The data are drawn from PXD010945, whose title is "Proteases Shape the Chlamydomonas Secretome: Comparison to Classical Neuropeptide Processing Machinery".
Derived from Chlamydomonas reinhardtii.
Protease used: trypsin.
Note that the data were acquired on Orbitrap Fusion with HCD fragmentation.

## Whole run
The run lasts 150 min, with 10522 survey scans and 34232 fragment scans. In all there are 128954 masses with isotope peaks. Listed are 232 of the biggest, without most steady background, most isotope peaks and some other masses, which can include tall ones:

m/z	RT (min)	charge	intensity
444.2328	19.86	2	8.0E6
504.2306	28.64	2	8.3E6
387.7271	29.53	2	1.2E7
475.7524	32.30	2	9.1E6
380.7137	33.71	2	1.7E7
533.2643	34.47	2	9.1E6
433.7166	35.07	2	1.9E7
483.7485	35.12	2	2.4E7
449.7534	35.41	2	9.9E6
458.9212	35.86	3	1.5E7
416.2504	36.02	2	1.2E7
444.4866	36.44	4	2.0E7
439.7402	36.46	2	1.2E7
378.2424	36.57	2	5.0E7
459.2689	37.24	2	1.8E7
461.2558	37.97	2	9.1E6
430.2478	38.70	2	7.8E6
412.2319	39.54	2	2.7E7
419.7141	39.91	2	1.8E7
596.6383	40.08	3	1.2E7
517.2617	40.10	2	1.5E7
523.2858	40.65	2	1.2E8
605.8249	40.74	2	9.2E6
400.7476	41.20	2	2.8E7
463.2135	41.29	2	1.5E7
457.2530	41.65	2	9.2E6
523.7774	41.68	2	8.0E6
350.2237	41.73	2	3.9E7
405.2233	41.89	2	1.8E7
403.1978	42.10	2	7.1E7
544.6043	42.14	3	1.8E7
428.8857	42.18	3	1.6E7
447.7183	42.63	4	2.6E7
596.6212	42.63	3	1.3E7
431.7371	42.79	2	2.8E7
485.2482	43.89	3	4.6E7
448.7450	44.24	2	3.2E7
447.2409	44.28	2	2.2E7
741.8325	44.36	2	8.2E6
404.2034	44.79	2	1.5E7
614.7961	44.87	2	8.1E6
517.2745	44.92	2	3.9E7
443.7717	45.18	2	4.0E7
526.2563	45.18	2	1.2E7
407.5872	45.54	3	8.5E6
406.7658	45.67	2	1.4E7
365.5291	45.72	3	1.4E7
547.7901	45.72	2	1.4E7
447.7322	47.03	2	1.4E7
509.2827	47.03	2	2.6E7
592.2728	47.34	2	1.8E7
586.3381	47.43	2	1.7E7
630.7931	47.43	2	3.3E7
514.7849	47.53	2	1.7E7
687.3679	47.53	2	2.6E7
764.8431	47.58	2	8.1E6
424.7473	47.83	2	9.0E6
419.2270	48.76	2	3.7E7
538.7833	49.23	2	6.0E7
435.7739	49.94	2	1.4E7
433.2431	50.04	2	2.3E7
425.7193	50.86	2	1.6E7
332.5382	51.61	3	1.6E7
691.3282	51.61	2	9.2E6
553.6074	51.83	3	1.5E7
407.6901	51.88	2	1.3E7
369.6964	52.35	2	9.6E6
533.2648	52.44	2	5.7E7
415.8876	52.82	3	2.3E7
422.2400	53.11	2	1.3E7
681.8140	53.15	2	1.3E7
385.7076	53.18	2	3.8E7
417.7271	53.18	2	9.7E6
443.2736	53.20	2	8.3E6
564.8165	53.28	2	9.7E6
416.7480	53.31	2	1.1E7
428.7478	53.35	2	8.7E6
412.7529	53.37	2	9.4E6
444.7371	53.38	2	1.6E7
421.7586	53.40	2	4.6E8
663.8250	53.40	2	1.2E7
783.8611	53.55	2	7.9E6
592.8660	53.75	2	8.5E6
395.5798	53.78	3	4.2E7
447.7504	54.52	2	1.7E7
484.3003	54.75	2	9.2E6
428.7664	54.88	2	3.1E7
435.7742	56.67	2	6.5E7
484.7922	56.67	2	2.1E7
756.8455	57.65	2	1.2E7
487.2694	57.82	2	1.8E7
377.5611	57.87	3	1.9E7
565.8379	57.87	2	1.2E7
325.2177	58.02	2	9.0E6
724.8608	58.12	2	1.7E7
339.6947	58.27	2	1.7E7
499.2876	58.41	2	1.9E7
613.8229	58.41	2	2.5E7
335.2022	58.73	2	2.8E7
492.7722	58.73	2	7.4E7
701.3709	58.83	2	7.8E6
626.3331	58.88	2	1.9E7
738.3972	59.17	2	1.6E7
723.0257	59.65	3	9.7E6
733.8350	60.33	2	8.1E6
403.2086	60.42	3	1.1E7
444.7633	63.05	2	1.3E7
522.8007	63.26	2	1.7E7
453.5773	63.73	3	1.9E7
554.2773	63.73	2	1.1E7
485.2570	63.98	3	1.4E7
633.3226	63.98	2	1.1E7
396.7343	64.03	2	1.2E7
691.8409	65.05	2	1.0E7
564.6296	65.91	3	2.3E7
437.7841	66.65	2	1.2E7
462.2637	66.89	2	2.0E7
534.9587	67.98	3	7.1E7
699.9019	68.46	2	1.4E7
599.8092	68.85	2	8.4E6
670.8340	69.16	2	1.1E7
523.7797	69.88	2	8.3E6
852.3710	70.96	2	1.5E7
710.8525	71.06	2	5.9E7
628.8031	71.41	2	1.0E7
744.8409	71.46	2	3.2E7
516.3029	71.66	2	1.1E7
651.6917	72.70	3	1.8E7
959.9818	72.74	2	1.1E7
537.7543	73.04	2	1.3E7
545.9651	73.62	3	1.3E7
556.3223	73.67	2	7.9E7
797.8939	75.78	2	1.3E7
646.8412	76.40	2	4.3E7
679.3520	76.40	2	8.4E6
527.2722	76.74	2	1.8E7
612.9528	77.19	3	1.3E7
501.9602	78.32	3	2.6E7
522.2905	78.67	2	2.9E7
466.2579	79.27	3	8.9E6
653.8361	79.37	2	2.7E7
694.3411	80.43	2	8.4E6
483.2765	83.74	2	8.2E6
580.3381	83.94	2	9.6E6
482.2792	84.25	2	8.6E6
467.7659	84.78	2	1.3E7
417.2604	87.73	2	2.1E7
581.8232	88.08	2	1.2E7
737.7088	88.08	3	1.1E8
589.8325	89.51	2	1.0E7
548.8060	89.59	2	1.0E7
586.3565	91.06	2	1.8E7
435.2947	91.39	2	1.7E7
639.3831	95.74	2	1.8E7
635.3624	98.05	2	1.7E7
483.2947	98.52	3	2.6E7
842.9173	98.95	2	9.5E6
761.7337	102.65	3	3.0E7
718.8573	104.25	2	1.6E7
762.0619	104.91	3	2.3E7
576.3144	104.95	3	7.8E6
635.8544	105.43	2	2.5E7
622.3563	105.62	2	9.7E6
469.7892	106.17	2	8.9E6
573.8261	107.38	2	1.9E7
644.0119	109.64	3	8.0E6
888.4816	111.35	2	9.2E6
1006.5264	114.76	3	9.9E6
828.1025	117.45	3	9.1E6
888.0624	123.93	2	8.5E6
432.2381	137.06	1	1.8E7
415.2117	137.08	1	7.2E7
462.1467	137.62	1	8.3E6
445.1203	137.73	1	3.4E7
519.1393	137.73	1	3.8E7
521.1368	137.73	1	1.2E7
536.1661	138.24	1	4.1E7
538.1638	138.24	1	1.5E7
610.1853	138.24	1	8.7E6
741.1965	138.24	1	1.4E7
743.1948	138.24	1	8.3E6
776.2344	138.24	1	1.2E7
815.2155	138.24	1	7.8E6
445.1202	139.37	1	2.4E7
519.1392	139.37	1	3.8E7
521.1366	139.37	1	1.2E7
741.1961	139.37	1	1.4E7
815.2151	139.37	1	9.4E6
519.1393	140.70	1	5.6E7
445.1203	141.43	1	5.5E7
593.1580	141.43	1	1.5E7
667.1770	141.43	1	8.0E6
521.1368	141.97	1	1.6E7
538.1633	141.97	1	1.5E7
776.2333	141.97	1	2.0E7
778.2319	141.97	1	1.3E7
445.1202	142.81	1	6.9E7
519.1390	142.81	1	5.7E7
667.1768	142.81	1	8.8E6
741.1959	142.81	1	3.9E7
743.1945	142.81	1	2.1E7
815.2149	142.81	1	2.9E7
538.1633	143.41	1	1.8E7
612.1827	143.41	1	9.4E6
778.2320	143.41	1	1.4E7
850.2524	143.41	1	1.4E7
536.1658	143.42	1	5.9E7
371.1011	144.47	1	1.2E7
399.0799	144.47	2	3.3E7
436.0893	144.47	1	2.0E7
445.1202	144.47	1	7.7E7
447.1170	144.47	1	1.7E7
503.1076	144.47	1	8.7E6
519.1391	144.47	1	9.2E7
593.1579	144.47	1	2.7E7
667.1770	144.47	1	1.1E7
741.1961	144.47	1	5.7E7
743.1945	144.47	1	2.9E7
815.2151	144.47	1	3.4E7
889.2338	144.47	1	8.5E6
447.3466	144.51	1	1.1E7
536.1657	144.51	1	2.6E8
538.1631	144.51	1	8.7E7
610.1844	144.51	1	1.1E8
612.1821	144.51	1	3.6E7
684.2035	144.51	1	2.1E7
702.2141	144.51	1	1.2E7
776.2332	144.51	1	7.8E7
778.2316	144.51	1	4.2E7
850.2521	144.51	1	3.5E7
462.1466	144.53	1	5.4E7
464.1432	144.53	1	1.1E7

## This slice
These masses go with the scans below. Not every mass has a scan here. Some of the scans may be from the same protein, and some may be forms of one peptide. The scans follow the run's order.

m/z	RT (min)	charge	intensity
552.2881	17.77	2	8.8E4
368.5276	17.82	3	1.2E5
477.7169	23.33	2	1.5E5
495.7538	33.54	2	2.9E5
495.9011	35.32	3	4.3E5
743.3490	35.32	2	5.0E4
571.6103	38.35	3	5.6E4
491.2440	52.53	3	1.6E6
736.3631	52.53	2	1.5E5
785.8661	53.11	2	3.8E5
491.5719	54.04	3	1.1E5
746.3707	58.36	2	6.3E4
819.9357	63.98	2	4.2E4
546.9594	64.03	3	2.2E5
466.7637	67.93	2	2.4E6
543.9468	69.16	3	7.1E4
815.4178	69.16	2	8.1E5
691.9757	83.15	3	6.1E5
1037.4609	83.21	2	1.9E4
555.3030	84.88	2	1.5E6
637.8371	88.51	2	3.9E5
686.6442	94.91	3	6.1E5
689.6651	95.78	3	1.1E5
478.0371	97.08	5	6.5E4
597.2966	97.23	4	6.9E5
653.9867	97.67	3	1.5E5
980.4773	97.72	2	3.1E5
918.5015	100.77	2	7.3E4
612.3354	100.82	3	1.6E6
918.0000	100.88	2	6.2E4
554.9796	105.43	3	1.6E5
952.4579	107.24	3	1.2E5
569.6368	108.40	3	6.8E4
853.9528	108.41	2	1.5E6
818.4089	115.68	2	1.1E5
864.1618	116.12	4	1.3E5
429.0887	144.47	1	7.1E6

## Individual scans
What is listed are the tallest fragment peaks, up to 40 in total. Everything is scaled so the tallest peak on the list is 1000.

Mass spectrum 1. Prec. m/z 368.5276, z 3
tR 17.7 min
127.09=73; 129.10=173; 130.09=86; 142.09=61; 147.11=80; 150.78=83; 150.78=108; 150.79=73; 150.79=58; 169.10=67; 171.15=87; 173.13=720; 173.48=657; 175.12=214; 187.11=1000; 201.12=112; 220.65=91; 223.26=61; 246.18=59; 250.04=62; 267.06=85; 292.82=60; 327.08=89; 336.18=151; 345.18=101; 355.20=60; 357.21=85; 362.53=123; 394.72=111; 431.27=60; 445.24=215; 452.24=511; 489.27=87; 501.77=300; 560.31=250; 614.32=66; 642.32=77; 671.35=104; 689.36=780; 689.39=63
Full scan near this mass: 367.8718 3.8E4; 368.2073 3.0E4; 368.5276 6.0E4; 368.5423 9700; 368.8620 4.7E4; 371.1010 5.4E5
Call: DVTVEEQKR
How sure: very strong, 99%
From: Chloroplast nucleosome assembly protein-like (cnapl, A2BCY1)
Identified fragments: 175.12 [y1]; 431.27 [y3]; 560.31 [y4]; 689.36 [y5]; 345.18 [y5++]; 394.72 [y6++]; 445.24 [y7++]; 671.35 [y5-H2O]; 336.18 [y5-H2O++]; 187.11 [a2]; 173.13 [int VT-CO]; 201.12 [int VT]

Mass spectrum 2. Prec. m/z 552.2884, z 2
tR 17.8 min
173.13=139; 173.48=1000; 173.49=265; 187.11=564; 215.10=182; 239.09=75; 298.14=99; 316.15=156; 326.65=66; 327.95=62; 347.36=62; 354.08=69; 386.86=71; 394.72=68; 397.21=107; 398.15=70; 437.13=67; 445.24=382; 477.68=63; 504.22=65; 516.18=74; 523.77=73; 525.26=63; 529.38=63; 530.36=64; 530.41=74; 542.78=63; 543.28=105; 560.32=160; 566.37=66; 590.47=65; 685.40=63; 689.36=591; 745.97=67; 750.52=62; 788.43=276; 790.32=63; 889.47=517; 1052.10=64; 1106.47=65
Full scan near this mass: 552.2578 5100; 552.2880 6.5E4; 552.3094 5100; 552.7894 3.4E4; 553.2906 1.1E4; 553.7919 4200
Same neutral mass as scan 1, at another charge and at about the same time. Shared peaks include scan 1's y4, y5, y6++ and y7++.
Call: DVTVEEQKR
How sure: very strong, 99%
From: Chloroplast nucleosome assembly protein-like (cnapl, A2BCY1)
Identified fragments: 560.32 [y4]; 689.36 [y5]; 788.43 [y6]; 394.72 [y6++]; 889.47 [y7]; 445.24 [y7++]; 215.10 [b2]; 316.15 [b3]; 298.14 [b3-H2O]; 397.21 [b4-H2O]; 187.11 [a2]; 543.28 [precursor-H2O++]

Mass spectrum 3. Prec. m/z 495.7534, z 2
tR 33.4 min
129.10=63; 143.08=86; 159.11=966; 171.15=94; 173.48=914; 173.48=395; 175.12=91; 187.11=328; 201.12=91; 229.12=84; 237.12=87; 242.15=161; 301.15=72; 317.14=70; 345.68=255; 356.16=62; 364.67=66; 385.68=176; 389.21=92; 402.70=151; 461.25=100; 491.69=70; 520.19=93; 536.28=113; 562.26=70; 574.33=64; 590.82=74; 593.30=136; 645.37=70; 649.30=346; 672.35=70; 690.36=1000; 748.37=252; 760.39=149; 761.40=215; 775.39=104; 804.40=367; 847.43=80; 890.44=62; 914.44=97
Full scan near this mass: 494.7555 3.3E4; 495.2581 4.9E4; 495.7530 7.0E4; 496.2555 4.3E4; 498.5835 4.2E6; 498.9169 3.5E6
Call: SVNPGFGGQK
How sure: very strong, 99%
From: Ribulose-phosphate 3-epimerase (CHLRE_12g511900v5, A8IKW6)
Identified fragments: 389.21 [y4]; 536.28 [y5]; 593.30 [y6]; 690.36 [y7]; 345.68 [y7++]; 804.40 [y8]; 402.70 [y8++]; 187.11 [b2]; 301.15 [b3]; 129.10 [y1-H2O]; 159.11 [a2]

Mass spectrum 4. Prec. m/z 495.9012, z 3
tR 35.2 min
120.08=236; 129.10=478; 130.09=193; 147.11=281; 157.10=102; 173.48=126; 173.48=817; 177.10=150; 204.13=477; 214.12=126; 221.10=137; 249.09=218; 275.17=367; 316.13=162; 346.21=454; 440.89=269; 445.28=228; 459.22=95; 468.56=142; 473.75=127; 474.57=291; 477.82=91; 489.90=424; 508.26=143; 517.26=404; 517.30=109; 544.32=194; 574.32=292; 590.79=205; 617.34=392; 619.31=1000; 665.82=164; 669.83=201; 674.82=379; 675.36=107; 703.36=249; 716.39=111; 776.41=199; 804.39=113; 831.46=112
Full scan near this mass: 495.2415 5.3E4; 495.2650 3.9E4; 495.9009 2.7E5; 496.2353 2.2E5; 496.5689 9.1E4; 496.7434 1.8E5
Call: M(+15.99)TGFSDKEEVAAGK
How sure: very strong, 99%
From: DJ-1/PfpI domain-containing protein (CHLRE_01g004900v5, A0A2K3E4Y8)
Identified fragments: 147.11 [y1]; 204.13 [y2]; 275.17 [y3]; 346.21 [y4]; 445.28 [y5]; 574.32 [y6]; 703.36 [y7]; 831.46 [y8]; 473.75 [y9++]; 517.26 [y10++]; 590.79 [y11++]; 619.31 [y12++]; 669.83 [y13++]; 249.09 [b2]; 129.10 [y1-H2O]; 130.09 [y1-NH3]; 508.26 [y10-H2O++]; 221.10 [a2]; 474.57 [precursor-CH4SO+++]; 489.90 [precursor-H2O+++]; 120.08 [imm(F)]

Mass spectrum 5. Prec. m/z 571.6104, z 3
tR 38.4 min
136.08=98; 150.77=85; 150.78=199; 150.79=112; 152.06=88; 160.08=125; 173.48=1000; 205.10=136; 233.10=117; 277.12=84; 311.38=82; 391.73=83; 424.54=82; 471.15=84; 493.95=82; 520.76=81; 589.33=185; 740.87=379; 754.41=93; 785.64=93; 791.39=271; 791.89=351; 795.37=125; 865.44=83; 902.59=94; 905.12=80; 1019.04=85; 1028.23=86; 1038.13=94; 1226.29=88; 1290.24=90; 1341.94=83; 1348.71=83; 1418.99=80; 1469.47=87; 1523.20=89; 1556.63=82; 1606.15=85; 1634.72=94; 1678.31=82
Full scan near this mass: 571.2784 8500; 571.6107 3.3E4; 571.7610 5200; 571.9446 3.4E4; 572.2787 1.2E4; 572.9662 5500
Call: MTGFSDKEEVAAGKDK
How sure: weak, 60%
From: DJ-1/PfpI domain-containing protein (CHLRE_01g004900v5, A0A2K3E4Y8), if the peptide is right
Identified fragments: 589.33 [y6]; 740.87 [y14++]; 791.39 [y15++]; 233.10 [b2]; 205.10 [a2]; 791.89 [y15++ M+1]

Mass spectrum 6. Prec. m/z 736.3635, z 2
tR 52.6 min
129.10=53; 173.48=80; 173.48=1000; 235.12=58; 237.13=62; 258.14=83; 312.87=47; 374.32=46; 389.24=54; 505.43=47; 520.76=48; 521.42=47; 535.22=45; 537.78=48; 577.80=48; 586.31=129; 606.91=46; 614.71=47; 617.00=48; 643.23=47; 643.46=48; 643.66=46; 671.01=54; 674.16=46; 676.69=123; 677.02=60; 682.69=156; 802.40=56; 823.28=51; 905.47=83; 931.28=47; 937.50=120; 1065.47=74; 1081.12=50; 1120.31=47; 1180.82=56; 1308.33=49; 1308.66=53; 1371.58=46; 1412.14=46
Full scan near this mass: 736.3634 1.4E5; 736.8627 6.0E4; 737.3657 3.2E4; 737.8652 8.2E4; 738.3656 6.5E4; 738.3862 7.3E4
Call: ADNPHFTNSVLEK
How sure: strong, 90%
From: Chloroplast nucleosome assembly protein-like (cnapl, A2BCY1)
Identified fragments: 389.24 [y3]; 937.50 [y8]; 537.78 [y9++]; 586.31 [y10++]; 535.22 [b5]; 129.10 [y1-H2O]; 258.14 [y2-H2O]; 1065.47 [b10-H2O]

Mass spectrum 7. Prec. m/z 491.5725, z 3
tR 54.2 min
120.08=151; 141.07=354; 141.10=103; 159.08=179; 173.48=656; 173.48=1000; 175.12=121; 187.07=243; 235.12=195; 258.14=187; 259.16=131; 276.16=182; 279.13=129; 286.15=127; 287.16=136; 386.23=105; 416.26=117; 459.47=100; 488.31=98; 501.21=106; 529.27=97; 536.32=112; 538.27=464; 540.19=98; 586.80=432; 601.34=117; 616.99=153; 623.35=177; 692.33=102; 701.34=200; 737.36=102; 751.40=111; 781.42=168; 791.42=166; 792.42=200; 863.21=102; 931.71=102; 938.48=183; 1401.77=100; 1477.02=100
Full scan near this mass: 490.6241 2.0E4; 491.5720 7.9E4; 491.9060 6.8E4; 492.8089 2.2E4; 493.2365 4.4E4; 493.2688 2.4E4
Relative to scan 6, the neutral mass is about 0.98 Da heavier. Moved by the same mass, divided by the ion's charge: scan 6's y8 to 938.48, y9++ to 538.27, y10++ to 586.80.
Call: ADNPHFTN(+0.98)SVLEK
How sure: strong, 90%
From: Chloroplast nucleosome assembly protein-like (cnapl, A2BCY1)
Identified fragments: 276.16 [y2]; 488.31 [y4]; 791.42 [y7]; 938.48 [y8]; 538.27 [y9++]; 586.80 [y10++]; 701.34 [y12++]; 187.07 [b2]; 258.14 [y2-H2O]; 529.27 [y9-H2O++]; 692.33 [y12-H2O++]; 159.08 [a2]; 501.21 [int HFTN(+0.98)]; 120.08 [imm(F)]

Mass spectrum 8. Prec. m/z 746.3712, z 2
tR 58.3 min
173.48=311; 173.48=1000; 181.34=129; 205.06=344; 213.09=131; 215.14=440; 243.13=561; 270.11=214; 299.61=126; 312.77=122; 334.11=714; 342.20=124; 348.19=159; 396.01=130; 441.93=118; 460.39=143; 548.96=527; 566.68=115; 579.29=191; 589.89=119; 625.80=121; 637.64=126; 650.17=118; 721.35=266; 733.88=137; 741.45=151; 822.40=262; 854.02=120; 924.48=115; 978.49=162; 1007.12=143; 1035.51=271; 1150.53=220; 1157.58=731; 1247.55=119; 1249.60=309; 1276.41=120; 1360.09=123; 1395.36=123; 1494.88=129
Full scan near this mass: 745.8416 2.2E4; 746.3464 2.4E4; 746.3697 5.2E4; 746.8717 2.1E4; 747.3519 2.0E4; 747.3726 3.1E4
Call: IEVDGGVTPENAYK
How sure: strong, 90%
From: Ribulose-phosphate 3-epimerase (CHLRE_12g511900v5, A8IKW6)
Identified fragments: 721.35 [y6]; 822.40 [y7]; 978.49 [y9]; 1035.51 [y10]; 1150.53 [y11]; 1249.60 [y12]; 243.13 [b2]; 342.20 [b3]; 215.14 [a2]

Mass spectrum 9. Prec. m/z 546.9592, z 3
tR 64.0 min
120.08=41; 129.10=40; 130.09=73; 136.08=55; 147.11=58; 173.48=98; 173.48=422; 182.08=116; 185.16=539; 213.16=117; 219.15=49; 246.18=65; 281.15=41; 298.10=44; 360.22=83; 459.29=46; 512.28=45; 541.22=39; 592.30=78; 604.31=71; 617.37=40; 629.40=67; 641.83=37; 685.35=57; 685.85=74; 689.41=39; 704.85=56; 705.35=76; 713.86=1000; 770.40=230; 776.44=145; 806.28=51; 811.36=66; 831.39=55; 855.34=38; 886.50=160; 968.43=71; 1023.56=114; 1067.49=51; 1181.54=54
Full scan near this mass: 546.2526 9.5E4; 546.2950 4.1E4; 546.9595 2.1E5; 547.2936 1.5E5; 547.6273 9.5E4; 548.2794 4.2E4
Call: VIGSVC(+57.02)HGAEGLVNVK
How sure: very strong, 99%
From: DJ-1/PfpI domain-containing protein (CHLRE_01g004900v5, A0A2K3E4Y8)
Identified fragments: 147.11 [y1]; 246.18 [y2]; 360.22 [y3]; 459.29 [y4]; 629.40 [y6]; 886.50 [y9]; 1023.56 [y10]; 512.28 [y10++]; 592.30 [y11++]; 641.83 [y12++]; 685.35 [y13++]; 713.86 [y14++]; 770.40 [y15++]; 213.16 [b2]; 1067.49 [b11]; 129.10 [y1-H2O]; 130.09 [y1-NH3]; 704.85 [y14-H2O++]; 705.35 [y14-NH3++]; 185.16 [a2]; 298.10 [int C(+57.02)H]; 685.85 [y13++ M+1]

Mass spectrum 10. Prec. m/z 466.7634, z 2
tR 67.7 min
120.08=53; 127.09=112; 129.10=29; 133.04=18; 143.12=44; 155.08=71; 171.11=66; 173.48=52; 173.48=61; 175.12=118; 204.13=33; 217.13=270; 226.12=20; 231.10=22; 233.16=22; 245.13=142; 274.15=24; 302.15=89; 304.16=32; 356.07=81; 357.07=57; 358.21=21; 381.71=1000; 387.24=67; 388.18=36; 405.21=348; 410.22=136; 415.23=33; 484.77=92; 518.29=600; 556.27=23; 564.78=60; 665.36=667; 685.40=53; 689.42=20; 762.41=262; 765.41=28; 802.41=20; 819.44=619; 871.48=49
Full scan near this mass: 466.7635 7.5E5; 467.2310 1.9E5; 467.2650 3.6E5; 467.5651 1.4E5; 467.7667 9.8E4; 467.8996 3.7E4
Call: IGPFITER
How sure: very strong, 99%
From: Chloroplast nucleosome assembly protein-like (cnapl, A2BCY1)
Identified fragments: 175.12 [y1]; 304.16 [y2]; 405.21 [y3]; 518.29 [y4]; 665.36 [y5]; 762.41 [y6]; 381.71 [y6++]; 819.44 [y7]; 410.22 [y7++]; 171.11 [b2]; 415.23 [b4]; 388.18 [y3-NH3]; 802.41 [y7-NH3]; 143.12 [a2]; 387.24 [a4]; 127.09 [int GP-CO]; 155.08 [int GP]; 217.13 [int PF-CO]; 231.10 [int TE]; 245.13 [int PF]; 302.15 [int GPF]; 358.21 [int PFI]; 120.08 [imm(F)]

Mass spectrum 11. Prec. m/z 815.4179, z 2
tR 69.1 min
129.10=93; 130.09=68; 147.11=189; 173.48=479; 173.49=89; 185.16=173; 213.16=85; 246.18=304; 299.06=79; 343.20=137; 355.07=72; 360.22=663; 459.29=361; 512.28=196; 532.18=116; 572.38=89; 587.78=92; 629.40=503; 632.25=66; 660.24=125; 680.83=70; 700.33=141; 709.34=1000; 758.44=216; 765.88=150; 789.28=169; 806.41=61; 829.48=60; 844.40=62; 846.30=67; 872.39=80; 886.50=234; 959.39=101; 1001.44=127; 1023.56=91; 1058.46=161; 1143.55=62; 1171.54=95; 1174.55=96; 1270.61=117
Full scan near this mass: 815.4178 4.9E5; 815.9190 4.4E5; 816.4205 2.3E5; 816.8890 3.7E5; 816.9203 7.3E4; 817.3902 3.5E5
Relative to scan 9, the neutral mass is about 9.03 Da lighter. Shared peaks include scan 9's y1, y2, y3, y4, y6, y9, y10 and y10++. Shifted by that mass, divided by the ion's charge: that scan's b11 to 1058.46, y11++ to 587.78, y13++ to 680.83, y14++ to 709.34, y15++ to 765.88.
Call: VIGSVC(+47.98)HGAEGLVNVK
How sure: strong, 90%
From: DJ-1/PfpI domain-containing protein (CHLRE_01g004900v5, A0A2K3E4Y8)
Identified fragments: 147.11 [y1]; 246.18 [y2]; 360.22 [y3]; 459.29 [y4]; 572.38 [y5]; 629.40 [y6]; 758.44 [y7]; 829.48 [y8]; 886.50 [y9]; 1023.56 [y10]; 512.28 [y10++]; 1174.55 [y11]; 587.78 [y11++]; 680.83 [y13++]; 709.34 [y14++]; 765.88 [y15++]; 213.16 [b2]; 872.39 [b9]; 1001.44 [b10]; 1058.46 [b11]; 1171.54 [b12]; 1270.61 [b13]; 129.10 [y1-H2O]; 130.09 [y1-NH3]; 343.20 [y3-NH3]; 700.33 [y14-H2O++]; 185.16 [a2]; 844.40 [a9]; 1143.55 [a12]; 806.41 [precursor-H2O++]

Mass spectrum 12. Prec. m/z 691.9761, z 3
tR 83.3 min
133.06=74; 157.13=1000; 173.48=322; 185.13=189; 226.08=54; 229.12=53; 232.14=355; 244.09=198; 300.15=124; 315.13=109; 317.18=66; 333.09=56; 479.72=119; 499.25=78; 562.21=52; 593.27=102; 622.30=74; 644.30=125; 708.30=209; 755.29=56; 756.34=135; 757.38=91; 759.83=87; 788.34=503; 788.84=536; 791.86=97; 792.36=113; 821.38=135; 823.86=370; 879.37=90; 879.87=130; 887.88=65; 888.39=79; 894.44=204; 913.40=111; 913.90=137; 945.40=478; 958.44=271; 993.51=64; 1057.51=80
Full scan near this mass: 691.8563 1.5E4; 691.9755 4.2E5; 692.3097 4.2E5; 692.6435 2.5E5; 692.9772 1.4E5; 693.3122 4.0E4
Call: AIDQAGC(+57.02)DWVHIDVM(+15.99)DGR
How sure: very strong, 99%
From: Ribulose-phosphate 3-epimerase (CHLRE_12g511900v5, A8IKW6)
Identified fragments: 232.14 [y2]; 593.27 [y5]; 708.30 [y6]; 821.38 [y7]; 958.44 [y8]; 479.72 [y8++]; 1057.51 [y9]; 622.30 [y10++]; 759.83 [y12++]; 788.34 [y13++]; 823.86 [y14++]; 887.88 [y15++]; 945.40 [y16++]; 185.13 [b2]; 300.15 [b3]; 499.25 [b5]; 644.30 [y6-CH4SO]; 757.38 [y7-CH4SO]; 894.44 [y8-CH4SO]; 993.51 [y9-CH4SO]; 756.34 [y13-CH4SO++]; 791.86 [y14-CH4SO++]; 879.37 [y15-NH3++]; 913.40 [y16-CH4SO++]; 157.13 [a2]; 229.12 [int ID]; 244.09 [int DQ]; 315.13 [int DQA]; 333.09 [int GC(+57.02)D]; 788.84 [y13++ M+1]; 792.36 [y14-CH4SO++ M+1]; 879.87 [y15-NH3++ M+1]; 888.39 [y15++ M+1]; 913.90 [y16-CH4SO++ M+1]

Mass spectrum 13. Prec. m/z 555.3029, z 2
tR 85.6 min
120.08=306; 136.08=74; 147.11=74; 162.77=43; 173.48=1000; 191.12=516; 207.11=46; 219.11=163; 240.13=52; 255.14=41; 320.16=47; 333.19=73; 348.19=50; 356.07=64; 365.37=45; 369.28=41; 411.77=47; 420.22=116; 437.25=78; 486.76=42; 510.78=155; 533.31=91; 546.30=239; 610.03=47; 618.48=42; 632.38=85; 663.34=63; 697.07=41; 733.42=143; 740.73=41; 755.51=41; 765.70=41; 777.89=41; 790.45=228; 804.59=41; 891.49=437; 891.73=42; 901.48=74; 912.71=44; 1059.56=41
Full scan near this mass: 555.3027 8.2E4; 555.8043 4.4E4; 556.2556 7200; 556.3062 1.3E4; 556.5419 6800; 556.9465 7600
Call: AFTGTVISWK
How sure: very strong, 99%
From: Chloroplast nucleosome assembly protein-like (cnapl, A2BCY1)
Identified fragments: 147.11 [y1]; 333.19 [y2]; 420.22 [y3]; 533.31 [y4]; 632.38 [y5]; 733.42 [y6]; 790.45 [y7]; 891.49 [y8]; 219.11 [b2]; 320.16 [b3]; 437.25 [y8-H2O++]; 510.78 [y9-H2O++]; 191.12 [a2]; 546.30 [precursor-H2O++]; 120.08 [imm(F)]

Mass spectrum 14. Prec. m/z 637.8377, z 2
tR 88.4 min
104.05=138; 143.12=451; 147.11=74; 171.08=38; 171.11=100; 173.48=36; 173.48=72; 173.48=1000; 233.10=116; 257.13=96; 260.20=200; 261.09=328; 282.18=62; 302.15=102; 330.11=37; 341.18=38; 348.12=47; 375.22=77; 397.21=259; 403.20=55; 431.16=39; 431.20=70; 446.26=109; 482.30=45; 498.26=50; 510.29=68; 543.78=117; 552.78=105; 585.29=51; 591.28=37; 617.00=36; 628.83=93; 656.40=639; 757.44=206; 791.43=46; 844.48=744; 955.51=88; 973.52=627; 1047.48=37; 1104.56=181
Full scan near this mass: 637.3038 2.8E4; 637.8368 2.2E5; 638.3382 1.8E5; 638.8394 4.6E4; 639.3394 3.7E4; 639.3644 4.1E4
Call: GLMESTPLADIK
How sure: very strong, 99%
From: DJ-1/PfpI domain-containing protein (CHLRE_01g004900v5, A0A2K3E4Y8)
Identified fragments: 147.11 [y1]; 260.20 [y2]; 375.22 [y3]; 446.26 [y4]; 656.40 [y6]; 757.44 [y7]; 844.48 [y8]; 973.52 [y9]; 1104.56 [y10]; 552.78 [y10++]; 171.11 [b2]; 302.15 [b3]; 431.20 [b4]; 955.51 [y9-H2O]; 543.78 [y10-H2O++]; 143.12 [a2]; 403.20 [a4]; 628.83 [precursor-H2O++]; 233.10 [int ME-CO]; 261.09 [int ME]; 282.18 [int PLA]; 330.11 [int MES-H2O]; 348.12 [int MES]; 397.21 [int PLAD]; 510.29 [int PLADI]; 104.05 [imm(M)]

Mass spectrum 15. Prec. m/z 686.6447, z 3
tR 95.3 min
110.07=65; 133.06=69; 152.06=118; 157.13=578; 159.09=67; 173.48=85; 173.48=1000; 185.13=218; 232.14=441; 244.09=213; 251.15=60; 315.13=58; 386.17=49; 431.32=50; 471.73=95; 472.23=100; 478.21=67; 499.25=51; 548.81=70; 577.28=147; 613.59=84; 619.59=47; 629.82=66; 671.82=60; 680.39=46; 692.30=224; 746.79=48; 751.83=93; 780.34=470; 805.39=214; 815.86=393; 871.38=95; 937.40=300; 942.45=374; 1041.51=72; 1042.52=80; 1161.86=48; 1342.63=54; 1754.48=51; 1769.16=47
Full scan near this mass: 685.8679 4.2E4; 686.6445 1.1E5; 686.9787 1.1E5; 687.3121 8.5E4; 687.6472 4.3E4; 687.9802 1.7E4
Compared with scan 12, this peptide measures about 15.99 Da lighter. Shared peaks include scan 12's b2, b5 and y2. Shifted by that mass, divided by the ion's charge: that scan's y5 to 577.28, y6 to 692.30, y7 to 805.39, y8 to 942.45, y8++ to 471.73.
Call: AIDQAGC(+57.02)DWVHIDVMDGR
How sure: very strong, 99%
From: Ribulose-phosphate 3-epimerase (CHLRE_12g511900v5, A8IKW6)
Identified fragments: 232.14 [y2]; 478.21 [y4]; 577.28 [y5]; 692.30 [y6]; 805.39 [y7]; 942.45 [y8]; 471.73 [y8++]; 1041.51 [y9]; 1342.63 [y11]; 671.82 [y11++]; 751.83 [y12++]; 780.34 [y13++]; 815.86 [y14++]; 937.40 [y16++]; 185.13 [b2]; 499.25 [b5]; 871.38 [y15-NH3++]; 157.13 [a2]; 244.09 [int DQ]; 251.15 [int HI]; 315.13 [int DQA]; 110.07 [imm(H)]; 159.09 [imm(W)]; 472.23 [y8++ M+1]; 1042.52 [y9 M+1]

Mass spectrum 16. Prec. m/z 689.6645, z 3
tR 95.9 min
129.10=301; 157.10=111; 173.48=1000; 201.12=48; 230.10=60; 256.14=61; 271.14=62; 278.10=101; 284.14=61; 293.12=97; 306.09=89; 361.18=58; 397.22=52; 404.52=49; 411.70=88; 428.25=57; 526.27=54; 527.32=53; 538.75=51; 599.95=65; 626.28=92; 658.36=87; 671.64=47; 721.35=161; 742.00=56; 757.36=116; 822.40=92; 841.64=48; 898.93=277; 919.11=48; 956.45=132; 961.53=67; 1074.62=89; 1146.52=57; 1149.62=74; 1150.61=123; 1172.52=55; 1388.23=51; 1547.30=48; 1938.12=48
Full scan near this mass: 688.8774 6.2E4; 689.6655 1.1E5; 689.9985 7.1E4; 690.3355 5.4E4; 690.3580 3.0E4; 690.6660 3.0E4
Call: GVNPWIEVDGGVTPENAYK with a sodium ion in place of a proton (+21.982 Da) (unlocalised)
How sure: weak, 40%
From: Ribulose-phosphate 3-epimerase (CHLRE_12g511900v5, A8IKW6), if the peptide is right
Identified fragments: 721.35 [y6]; 361.18 [y6++]; 822.40 [y7]; 411.70 [y7++]; 1172.52 [y11]; 757.36 [y14++]; 898.93 [y16++]; 157.10 [b2]; 271.14 [b3]; 1146.52 [b11]; 129.10 [a2]; 397.22 [int PWI]; 526.27 [int PWIE]

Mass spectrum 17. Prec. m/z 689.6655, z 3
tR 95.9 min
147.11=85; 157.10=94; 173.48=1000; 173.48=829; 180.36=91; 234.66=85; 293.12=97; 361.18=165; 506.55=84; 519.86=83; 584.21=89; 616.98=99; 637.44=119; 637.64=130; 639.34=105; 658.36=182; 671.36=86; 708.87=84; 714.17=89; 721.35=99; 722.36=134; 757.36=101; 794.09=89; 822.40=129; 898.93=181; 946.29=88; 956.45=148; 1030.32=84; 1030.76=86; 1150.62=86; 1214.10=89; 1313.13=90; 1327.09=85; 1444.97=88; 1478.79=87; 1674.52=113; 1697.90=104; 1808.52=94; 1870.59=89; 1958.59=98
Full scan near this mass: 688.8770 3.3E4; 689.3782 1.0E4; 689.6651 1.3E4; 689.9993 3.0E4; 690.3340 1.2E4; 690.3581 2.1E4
Call: GVNPWIEVDGGVTPENAYK with a sodium ion in place of a proton (+21.982 Da); the site is not settled
How sure: weak, 40%
From: Ribulose-phosphate 3-epimerase (CHLRE_12g511900v5, A8IKW6), if the peptide is right
Identified fragments: 147.11 [y1]; 721.35 [y6]; 361.18 [y6++]; 822.40 [y7]; 757.36 [y14++]; 898.93 [y16++]; 637.64 [y17+++]; 157.10 [b2]

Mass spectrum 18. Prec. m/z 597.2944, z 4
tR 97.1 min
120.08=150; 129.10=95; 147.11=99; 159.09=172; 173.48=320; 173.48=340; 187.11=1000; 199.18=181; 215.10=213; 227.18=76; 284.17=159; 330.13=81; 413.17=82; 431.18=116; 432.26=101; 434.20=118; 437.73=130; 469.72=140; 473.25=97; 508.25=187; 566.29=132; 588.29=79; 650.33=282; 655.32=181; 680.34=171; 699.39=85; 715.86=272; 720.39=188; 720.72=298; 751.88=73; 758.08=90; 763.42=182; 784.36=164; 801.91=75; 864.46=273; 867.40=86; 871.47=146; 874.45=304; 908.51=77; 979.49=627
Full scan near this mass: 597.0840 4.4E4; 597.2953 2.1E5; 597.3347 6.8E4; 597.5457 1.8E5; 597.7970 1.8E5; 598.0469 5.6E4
Call: EHGALFETAADLWAPHAVADHK
How sure: strong, 90%
From: DJ-1/PfpI domain-containing protein (CHLRE_01g004900v5, A0A2K3E4Y8)
Identified fragments: 147.11 [y1]; 284.17 [y2]; 874.45 [y8]; 437.73 [y8++]; 473.25 [y9++]; 566.29 [y10++]; 680.34 [y12++]; 715.86 [y13++]; 801.91 [y15++]; 508.25 [b5]; 655.32 [b6]; 784.36 [b7]; 129.10 [y1-H2O]; 867.40 [b8-H2O]; 434.20 [b8-H2O++]; 469.72 [b9-H2O++]; 120.08 [imm(F)]; 159.09 [imm(W)]

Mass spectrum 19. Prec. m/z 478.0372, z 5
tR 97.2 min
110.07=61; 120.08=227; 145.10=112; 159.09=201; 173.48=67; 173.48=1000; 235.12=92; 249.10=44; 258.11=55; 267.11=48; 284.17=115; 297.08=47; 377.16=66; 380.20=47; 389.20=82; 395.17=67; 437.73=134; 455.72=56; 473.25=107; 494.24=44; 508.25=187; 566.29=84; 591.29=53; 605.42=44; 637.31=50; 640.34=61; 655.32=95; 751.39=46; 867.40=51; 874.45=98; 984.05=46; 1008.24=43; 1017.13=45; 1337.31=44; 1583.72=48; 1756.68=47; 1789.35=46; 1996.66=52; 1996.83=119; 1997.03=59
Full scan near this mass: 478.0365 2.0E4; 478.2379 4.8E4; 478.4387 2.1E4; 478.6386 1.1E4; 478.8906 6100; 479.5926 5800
The same neutral mass as scan 18, in a different charge state and at about the same time. Shared peaks include scan 18's b5, b6, y2, y8, y8++, y9++ and y10++.
Call: EHGALFETAADLWAPHAVADHK
How sure: very strong, 99%
From: DJ-1/PfpI domain-containing protein (CHLRE_01g004900v5, A0A2K3E4Y8)
Identified fragments: 284.17 [y2]; 640.34 [y6]; 389.20 [y7++]; 874.45 [y8]; 437.73 [y8++]; 473.25 [y9++]; 566.29 [y10++]; 751.39 [y14++]; 267.11 [b2]; 395.17 [b4]; 508.25 [b5]; 655.32 [b6]; 380.20 [y7-H2O++]; 249.10 [b2-H2O]; 377.16 [b4-H2O]; 637.31 [b6-H2O]; 867.40 [b8-H2O]; 235.12 [int PH]; 258.11 [int AAD]; 591.29 [int PHAVAD]; 110.07 [imm(H)]; 120.08 [imm(F)]; 159.09 [imm(W)]

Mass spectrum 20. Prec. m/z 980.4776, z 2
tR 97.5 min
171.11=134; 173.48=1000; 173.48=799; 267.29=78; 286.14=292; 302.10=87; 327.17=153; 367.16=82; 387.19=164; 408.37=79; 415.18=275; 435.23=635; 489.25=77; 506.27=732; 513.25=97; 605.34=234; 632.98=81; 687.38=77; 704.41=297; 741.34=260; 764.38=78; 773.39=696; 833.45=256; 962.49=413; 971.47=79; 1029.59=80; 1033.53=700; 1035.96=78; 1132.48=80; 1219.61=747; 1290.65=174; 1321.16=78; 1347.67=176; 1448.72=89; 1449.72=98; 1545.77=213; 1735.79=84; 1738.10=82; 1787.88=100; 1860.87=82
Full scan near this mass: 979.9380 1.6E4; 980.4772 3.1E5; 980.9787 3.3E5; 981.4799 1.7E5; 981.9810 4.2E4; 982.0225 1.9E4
Call: IGDEPTGAWAEEVVAPYR
How sure: very strong, 99%
From: DJ-1/PfpI domain-containing protein (CHLRE_01g004900v5, A0A2K3E4Y8)
Identified fragments: 435.23 [y3]; 506.27 [y4]; 605.34 [y5]; 704.41 [y6]; 833.45 [y7]; 962.49 [y8]; 1033.53 [y9]; 1219.61 [y10]; 1290.65 [y11]; 1347.67 [y12]; 1448.72 [y13]; 1545.77 [y14]; 773.39 [y14++]; 171.11 [b2]; 286.14 [b3]; 415.18 [b4]; 741.34 [b8]; 489.25 [y4-NH3]; 687.38 [y6-NH3]; 764.38 [y14-H2O++]; 387.19 [a4]; 971.47 [precursor-H2O++]; 302.10 [int GDE]; 327.17 [int PTGA]; 513.25 [int PTGAW]; 1449.72 [y13 M+1]

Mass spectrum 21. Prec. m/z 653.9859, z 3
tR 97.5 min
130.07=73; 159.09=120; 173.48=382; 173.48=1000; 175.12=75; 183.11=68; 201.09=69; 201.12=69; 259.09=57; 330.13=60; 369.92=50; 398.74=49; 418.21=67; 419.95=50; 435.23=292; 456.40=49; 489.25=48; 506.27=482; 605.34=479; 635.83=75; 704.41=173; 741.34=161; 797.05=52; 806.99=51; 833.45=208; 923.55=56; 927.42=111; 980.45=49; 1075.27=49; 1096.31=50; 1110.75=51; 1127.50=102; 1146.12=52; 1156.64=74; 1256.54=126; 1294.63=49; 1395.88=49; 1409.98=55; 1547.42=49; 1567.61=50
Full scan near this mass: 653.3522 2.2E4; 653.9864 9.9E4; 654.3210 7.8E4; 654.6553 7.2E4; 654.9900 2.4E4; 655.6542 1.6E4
The same neutral mass as scan 20, in a different charge state and at about the same time. The peaks in common include that scan's b8, y3, y4, y5, y6 and y7.
Call: IGDEPTGAWAEEVVAPYR
How sure: strong, 90%
From: DJ-1/PfpI domain-containing protein (CHLRE_01g004900v5, A0A2K3E4Y8)
Identified fragments: 175.12 [y1]; 435.23 [y3]; 506.27 [y4]; 605.34 [y5]; 704.41 [y6]; 833.45 [y7]; 741.34 [b8]; 927.42 [b9]; 1127.50 [b11]; 1256.54 [b12]; 418.21 [y3-NH3]; 489.25 [y4-NH3]; 980.45 [b10-H2O]; 201.09 [int AE]; 259.09 [int EE]; 330.13 [int AEE]; 159.09 [imm(W)]

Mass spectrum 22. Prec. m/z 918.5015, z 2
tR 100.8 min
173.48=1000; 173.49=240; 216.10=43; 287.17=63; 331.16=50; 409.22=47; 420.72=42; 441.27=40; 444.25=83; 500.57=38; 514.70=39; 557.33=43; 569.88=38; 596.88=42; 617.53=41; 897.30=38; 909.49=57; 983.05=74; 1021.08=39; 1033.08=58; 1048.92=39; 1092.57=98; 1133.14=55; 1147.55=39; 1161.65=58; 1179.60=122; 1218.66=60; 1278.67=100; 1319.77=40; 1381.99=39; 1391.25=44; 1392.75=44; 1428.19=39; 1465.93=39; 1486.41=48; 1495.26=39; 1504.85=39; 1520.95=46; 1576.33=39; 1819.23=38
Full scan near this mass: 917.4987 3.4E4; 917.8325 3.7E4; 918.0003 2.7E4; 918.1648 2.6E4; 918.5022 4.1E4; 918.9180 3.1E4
Call: KSDIIVSPSILSADFSR selected as M+1
How sure: strong, 90%
From: Ribulose-phosphate 3-epimerase (CHLRE_12g511900v5, A8IKW6)
Identified fragments: 409.22 [y3]; 1092.57 [y10]; 1179.60 [y11]; 1278.67 [y12]; 1504.85 [y14]; 331.16 [b3]; 444.25 [b4]; 557.33 [b5]; 909.49 [precursor-NH3++]; 441.27 [int DIIV]

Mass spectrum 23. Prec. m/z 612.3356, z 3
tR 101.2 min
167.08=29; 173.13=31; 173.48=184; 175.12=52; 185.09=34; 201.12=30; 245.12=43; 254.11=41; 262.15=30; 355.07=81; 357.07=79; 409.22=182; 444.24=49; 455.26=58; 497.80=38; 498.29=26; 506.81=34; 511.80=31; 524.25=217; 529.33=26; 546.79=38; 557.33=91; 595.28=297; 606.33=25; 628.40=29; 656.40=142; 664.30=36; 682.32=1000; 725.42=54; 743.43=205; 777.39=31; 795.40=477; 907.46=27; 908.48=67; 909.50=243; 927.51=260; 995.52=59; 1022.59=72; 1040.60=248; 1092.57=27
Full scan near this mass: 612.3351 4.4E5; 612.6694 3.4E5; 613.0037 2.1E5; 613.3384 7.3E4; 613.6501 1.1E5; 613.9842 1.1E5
Call: KSDIIVSPSILSADFSR
How sure: very strong, 99%
From: Ribulose-phosphate 3-epimerase (CHLRE_12g511900v5, A8IKW6)
Identified fragments: 175.12 [y1]; 262.15 [y2]; 409.22 [y3]; 524.25 [y4]; 595.28 [y5]; 682.32 [y6]; 795.40 [y7]; 908.48 [y8]; 995.52 [y9]; 1092.57 [y10]; 546.79 [y10++]; 444.24 [b4]; 557.33 [b5]; 656.40 [b6]; 743.43 [b7]; 927.51 [b9]; 1040.60 [b10]; 245.12 [y2-NH3]; 254.11 [y4-NH3++]; 664.30 [y6-H2O]; 777.39 [y7-H2O]; 725.42 [b7-H2O]; 909.50 [b9-H2O]; 455.26 [b9-H2O++]; 1022.59 [b10-H2O]; 511.80 [b10-H2O++]; 529.33 [a5]; 628.40 [a6]; 606.33 [precursor-H2O+++]; 167.08 [int SP-H2O]; 173.13 [int SI-CO]; 185.09 [int SP]; 201.12 [int SI]; 498.29 [int PSILS]

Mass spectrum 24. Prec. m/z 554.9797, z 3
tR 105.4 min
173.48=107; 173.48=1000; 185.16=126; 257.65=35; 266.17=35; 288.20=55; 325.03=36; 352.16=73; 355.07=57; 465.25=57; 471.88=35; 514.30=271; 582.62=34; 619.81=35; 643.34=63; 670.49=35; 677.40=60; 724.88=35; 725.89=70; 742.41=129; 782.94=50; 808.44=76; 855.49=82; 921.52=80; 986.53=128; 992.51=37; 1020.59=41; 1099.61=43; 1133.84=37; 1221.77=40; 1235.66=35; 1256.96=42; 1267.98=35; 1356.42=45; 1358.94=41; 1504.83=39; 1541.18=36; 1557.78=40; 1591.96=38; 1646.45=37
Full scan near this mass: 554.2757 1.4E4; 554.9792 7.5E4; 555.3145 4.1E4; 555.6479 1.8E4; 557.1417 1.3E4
Call: VLDVHLMIVEPELR
How sure: very strong, 98%
From: Ribulose-phosphate 3-epimerase (CHLRE_12g511900v5, A8IKW6)
Identified fragments: 288.20 [y2]; 514.30 [y4]; 257.65 [y4++]; 643.34 [y5]; 742.41 [y6]; 855.49 [y7]; 986.53 [y8]; 1099.61 [y9]; 725.89 [y12++]; 677.40 [b6]; 808.44 [b7]; 921.52 [b8]; 1020.59 [b9]; 185.16 [a2]; 352.16 [int DVH]; 465.25 [int LDVH]

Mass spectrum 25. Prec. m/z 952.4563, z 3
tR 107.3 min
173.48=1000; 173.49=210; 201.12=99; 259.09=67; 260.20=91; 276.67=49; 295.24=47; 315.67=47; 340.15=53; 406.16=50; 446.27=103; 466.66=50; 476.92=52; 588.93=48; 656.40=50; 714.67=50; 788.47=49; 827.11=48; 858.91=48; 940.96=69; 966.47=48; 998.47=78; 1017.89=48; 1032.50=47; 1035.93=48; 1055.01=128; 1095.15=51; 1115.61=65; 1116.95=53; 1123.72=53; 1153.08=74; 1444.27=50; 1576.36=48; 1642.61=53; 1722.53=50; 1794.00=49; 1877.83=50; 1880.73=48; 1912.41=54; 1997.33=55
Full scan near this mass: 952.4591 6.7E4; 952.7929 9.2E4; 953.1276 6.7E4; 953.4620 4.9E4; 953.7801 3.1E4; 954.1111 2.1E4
Call: EVEEFLLDDEAM(+15.99)KGLM(+15.99)ESTPLADIK
How sure: weak, 60%
From: DJ-1/PfpI domain-containing protein (CHLRE_01g004900v5, A0A2K3E4Y8), if the peptide is right
Identified fragments: 260.20 [y2]; 656.40 [y6]; 940.96 [y17++]; 998.47 [y18++]; 1055.01 [y19++]; 966.47 [y18-CH4SO++]; 340.15 [b3-H2O]; 201.12 [a2]

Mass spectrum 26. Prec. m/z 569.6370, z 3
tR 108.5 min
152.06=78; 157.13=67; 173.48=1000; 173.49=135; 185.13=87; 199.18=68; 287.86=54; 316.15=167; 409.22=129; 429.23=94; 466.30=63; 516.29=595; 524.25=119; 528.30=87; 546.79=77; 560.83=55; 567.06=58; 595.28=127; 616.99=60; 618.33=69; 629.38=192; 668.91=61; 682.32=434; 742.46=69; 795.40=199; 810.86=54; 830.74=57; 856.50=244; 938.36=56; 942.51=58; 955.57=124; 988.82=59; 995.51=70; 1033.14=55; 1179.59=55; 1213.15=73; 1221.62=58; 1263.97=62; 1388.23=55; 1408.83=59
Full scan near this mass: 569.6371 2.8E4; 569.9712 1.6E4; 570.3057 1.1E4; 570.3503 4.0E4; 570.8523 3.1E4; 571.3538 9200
Relative to scan 23, this peptide measures about 128.10 Da lighter. Shared peaks include scan 23's y3, y4, y5, y6, y7, y9 and y10++. Shifted by that mass: that scan's b4 to 316.15 (b3 here), b5 to 429.23 (b4 here), b6 to 528.30 (b5 here).
Call: SDIIVSPSILSADFSR
How sure: very strong, 99%
From: Ribulose-phosphate 3-epimerase (CHLRE_12g511900v5, A8IKW6)
Identified fragments: 409.22 [y3]; 524.25 [y4]; 595.28 [y5]; 682.32 [y6]; 795.40 [y7]; 995.51 [y9]; 546.79 [y10++]; 1179.59 [y11]; 316.15 [b3]; 429.23 [b4]; 528.30 [b5]
Likely interfering peptide: LAVNLIPFPR, charge 2, m/z 570.35; its peaks: 185.13 [b2]; 516.29 [y4]; 629.38 [y5]; 742.46 [y6]; 856.50 [y7]; 955.57 [y8]

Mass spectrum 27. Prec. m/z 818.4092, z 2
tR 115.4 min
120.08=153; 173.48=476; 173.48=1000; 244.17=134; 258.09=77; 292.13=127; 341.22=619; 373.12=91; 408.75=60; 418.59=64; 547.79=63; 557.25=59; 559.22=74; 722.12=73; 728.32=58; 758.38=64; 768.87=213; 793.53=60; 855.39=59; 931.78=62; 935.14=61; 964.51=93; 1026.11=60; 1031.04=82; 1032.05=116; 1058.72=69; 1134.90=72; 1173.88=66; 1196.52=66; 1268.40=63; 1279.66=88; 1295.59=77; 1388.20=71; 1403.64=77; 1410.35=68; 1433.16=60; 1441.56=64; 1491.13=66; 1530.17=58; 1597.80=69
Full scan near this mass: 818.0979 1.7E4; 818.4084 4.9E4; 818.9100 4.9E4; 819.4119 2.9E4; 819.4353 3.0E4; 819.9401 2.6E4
Call: VPC(+57.02)DSLFTIFDPPK
How sure: strong, 90%
From: Chloroplast nucleosome assembly protein-like (cnapl, A2BCY1)
Identified fragments: 244.17 [y2]; 341.22 [y3]; 964.51 [y8]; 1279.66 [y11]; 768.87 [y13++]; 559.22 [b5]; 1295.59 [b11]; 373.12 [int PC(+57.02)D]; 120.08 [imm(F)]

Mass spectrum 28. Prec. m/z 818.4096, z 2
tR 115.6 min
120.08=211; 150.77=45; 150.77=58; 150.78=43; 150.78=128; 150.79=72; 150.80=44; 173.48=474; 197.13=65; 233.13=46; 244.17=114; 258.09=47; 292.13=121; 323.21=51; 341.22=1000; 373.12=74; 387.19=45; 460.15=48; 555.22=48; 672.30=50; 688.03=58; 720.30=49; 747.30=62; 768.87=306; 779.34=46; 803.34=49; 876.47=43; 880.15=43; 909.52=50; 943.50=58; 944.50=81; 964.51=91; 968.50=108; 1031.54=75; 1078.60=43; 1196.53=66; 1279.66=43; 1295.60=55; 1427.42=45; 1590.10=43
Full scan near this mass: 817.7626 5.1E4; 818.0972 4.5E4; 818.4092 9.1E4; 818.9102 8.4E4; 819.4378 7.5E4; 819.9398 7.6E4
Same precursor as scan 27 and at about the same time. Recurring here: scan 27's b11, y2, y3, y8, y11 and y13++.
Call: VPC(+57.02)DSLFTIFDPPK
How sure: strong, 90%
From: Chloroplast nucleosome assembly protein-like (cnapl, A2BCY1)
Identified fragments: 244.17 [y2]; 341.22 [y3]; 964.51 [y8]; 1279.66 [y11]; 768.87 [y13++]; 197.13 [b2]; 672.30 [b6]; 1295.60 [b11]; 323.21 [y3-H2O]; 258.09 [int PC(+57.02)]; 373.12 [int PC(+57.02)D]; 460.15 [int PC(+57.02)DS]; 720.30 [int PC(+57.02)DSLF]; 120.08 [imm(F)]

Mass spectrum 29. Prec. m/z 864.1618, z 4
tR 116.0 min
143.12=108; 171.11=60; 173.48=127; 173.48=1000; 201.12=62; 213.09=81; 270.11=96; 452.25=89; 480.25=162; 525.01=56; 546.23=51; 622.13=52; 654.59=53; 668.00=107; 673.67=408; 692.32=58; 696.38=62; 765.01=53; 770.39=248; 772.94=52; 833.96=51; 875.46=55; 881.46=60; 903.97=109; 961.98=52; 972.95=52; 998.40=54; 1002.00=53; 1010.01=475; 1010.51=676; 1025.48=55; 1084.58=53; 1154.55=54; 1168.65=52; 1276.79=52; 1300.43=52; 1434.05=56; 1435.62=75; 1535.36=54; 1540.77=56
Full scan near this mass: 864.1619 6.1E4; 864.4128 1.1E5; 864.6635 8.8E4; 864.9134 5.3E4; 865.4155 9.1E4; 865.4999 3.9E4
Call: AVTDKFDLEDDGEPDGPIPDFWLNALANHNK
How sure: weak, 60%
From: Chloroplast nucleosome assembly protein-like (cnapl, A2BCY1), if the peptide is right
Identified fragments: 696.38 [y6]; 881.46 [y8]; 770.39 [y13++]; 875.46 [y15++]; 903.97 [y16++]; 1010.01 [y18++]; 673.67 [y18+++]; 171.11 [b2]; 1435.62 [b13]; 143.12 [a2]; 270.11 [int PDG]; 480.25 [int PDGPI]; 546.23 [int PDFW]; 1010.51 [y18++ M+1]

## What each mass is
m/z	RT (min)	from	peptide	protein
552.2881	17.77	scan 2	DVTVEEQKR	cnapl
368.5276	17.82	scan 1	DVTVEEQKR	cnapl
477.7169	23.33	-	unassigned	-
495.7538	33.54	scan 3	SVNPGFGGQK	Ribulose-phosphate 3-epimerase (A8IKW6)
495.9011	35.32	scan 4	M(+15.99)TGFSDKEEVAAGK	DJ-1/PfpI domain-containing protein (A0A2K3E4Y8)
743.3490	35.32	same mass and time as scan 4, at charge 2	M(+15.99)TGFSDKEEVAAGK	DJ-1/PfpI domain-containing protein (A0A2K3E4Y8)
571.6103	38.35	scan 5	MTGFSDKEEVAAGKDK (uncertain)	DJ-1/PfpI domain-containing protein (A0A2K3E4Y8), if the peptide is right
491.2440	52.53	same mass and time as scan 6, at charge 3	ADNPHFTNSVLEK	cnapl
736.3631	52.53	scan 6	ADNPHFTNSVLEK	cnapl
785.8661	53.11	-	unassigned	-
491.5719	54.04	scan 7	ADNPHFTN(+0.98)SVLEK	cnapl
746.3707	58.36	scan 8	IEVDGGVTPENAYK	Ribulose-phosphate 3-epimerase (A8IKW6)
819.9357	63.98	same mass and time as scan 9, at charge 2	VIGSVC(+57.02)HGAEGLVNVK	DJ-1/PfpI domain-containing protein (A0A2K3E4Y8)
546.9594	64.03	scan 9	VIGSVC(+57.02)HGAEGLVNVK	DJ-1/PfpI domain-containing protein (A0A2K3E4Y8)
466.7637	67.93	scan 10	IGPFITER	cnapl
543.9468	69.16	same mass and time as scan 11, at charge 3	VIGSVC(+47.98)HGAEGLVNVK	DJ-1/PfpI domain-containing protein (A0A2K3E4Y8)
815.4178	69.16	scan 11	VIGSVC(+47.98)HGAEGLVNVK	DJ-1/PfpI domain-containing protein (A0A2K3E4Y8)
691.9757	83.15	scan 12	AIDQAGC(+57.02)DWVHIDVM(+15.99)DGR	Ribulose-phosphate 3-epimerase (A8IKW6)
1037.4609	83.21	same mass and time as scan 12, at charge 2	AIDQAGC(+57.02)DWVHIDVM(+15.99)DGR	Ribulose-phosphate 3-epimerase (A8IKW6)
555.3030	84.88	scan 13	AFTGTVISWK	cnapl
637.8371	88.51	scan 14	GLMESTPLADIK	DJ-1/PfpI domain-containing protein (A0A2K3E4Y8)
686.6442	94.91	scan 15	AIDQAGC(+57.02)DWVHIDVMDGR	Ribulose-phosphate 3-epimerase (A8IKW6)
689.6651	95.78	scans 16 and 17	GVNPWIEVDGGVTPENAYK with a sodium ion in place of a proton (+21.982 Da) (unlocalised) (only a guess)	Ribulose-phosphate 3-epimerase (A8IKW6), if the peptide is right
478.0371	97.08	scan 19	EHGALFETAADLWAPHAVADHK	DJ-1/PfpI domain-containing protein (A0A2K3E4Y8)
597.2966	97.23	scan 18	EHGALFETAADLWAPHAVADHK	DJ-1/PfpI domain-containing protein (A0A2K3E4Y8)
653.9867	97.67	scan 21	IGDEPTGAWAEEVVAPYR	DJ-1/PfpI domain-containing protein (A0A2K3E4Y8)
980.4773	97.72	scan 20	IGDEPTGAWAEEVVAPYR	DJ-1/PfpI domain-containing protein (A0A2K3E4Y8)
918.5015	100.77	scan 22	KSDIIVSPSILSADFSR selected as M+1	Ribulose-phosphate 3-epimerase (A8IKW6)
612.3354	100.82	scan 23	KSDIIVSPSILSADFSR	Ribulose-phosphate 3-epimerase (A8IKW6)
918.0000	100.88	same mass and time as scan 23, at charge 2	KSDIIVSPSILSADFSR	Ribulose-phosphate 3-epimerase (A8IKW6)
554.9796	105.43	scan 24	VLDVHLMIVEPELR	Ribulose-phosphate 3-epimerase (A8IKW6)
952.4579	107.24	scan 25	EVEEFLLDDEAM(+15.99)KGLM(+15.99)ESTPLADIK (uncertain)	DJ-1/PfpI domain-containing protein (A0A2K3E4Y8), if the peptide is right
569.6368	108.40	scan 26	SDIIVSPSILSADFSR	Ribulose-phosphate 3-epimerase (A8IKW6)
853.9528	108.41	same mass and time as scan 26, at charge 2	SDIIVSPSILSADFSR	Ribulose-phosphate 3-epimerase (A8IKW6)
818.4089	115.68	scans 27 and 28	VPC(+57.02)DSLFTIFDPPK	cnapl
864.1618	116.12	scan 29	AVTDKFDLEDDGEPDGPIPDFWLNALANHNK (uncertain)	cnapl, if the peptide is right
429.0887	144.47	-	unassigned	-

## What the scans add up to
- Scans 1, 2, 6, 7, 10, 13, 27 and 28: 5 peptides of Chloroplast nucleosome assembly protein-like (cnapl, A2BCY1). These scans cover residues 168-175, 206-218, 232-241, 245-253 and 272-285 of its 350 residues. Scan 29 may belong here too.
- Scans 3, 8, 12, 15, 22, 23, 24 and 26: 6 peptides of Ribulose-phosphate 3-epimerase (CHLRE_12g511900v5, A8IKW6). These scans cover residues 39-55, 62-79, 101-114, 179-188 and 213-226 of its 265 residues. Scans 16 and 17 may belong here too.
- Scans 4, 9, 11, 14, 18, 19, 20 and 21: 5 peptides of DJ-1/PfpI domain-containing protein (CHLRE_01g004900v5, A0A2K3E4Y8). These scans cover residues 15-32, 79-90, 128-143, 156-169 and 183-204 of its 227 residues. Scans 5 and 25 may belong here too.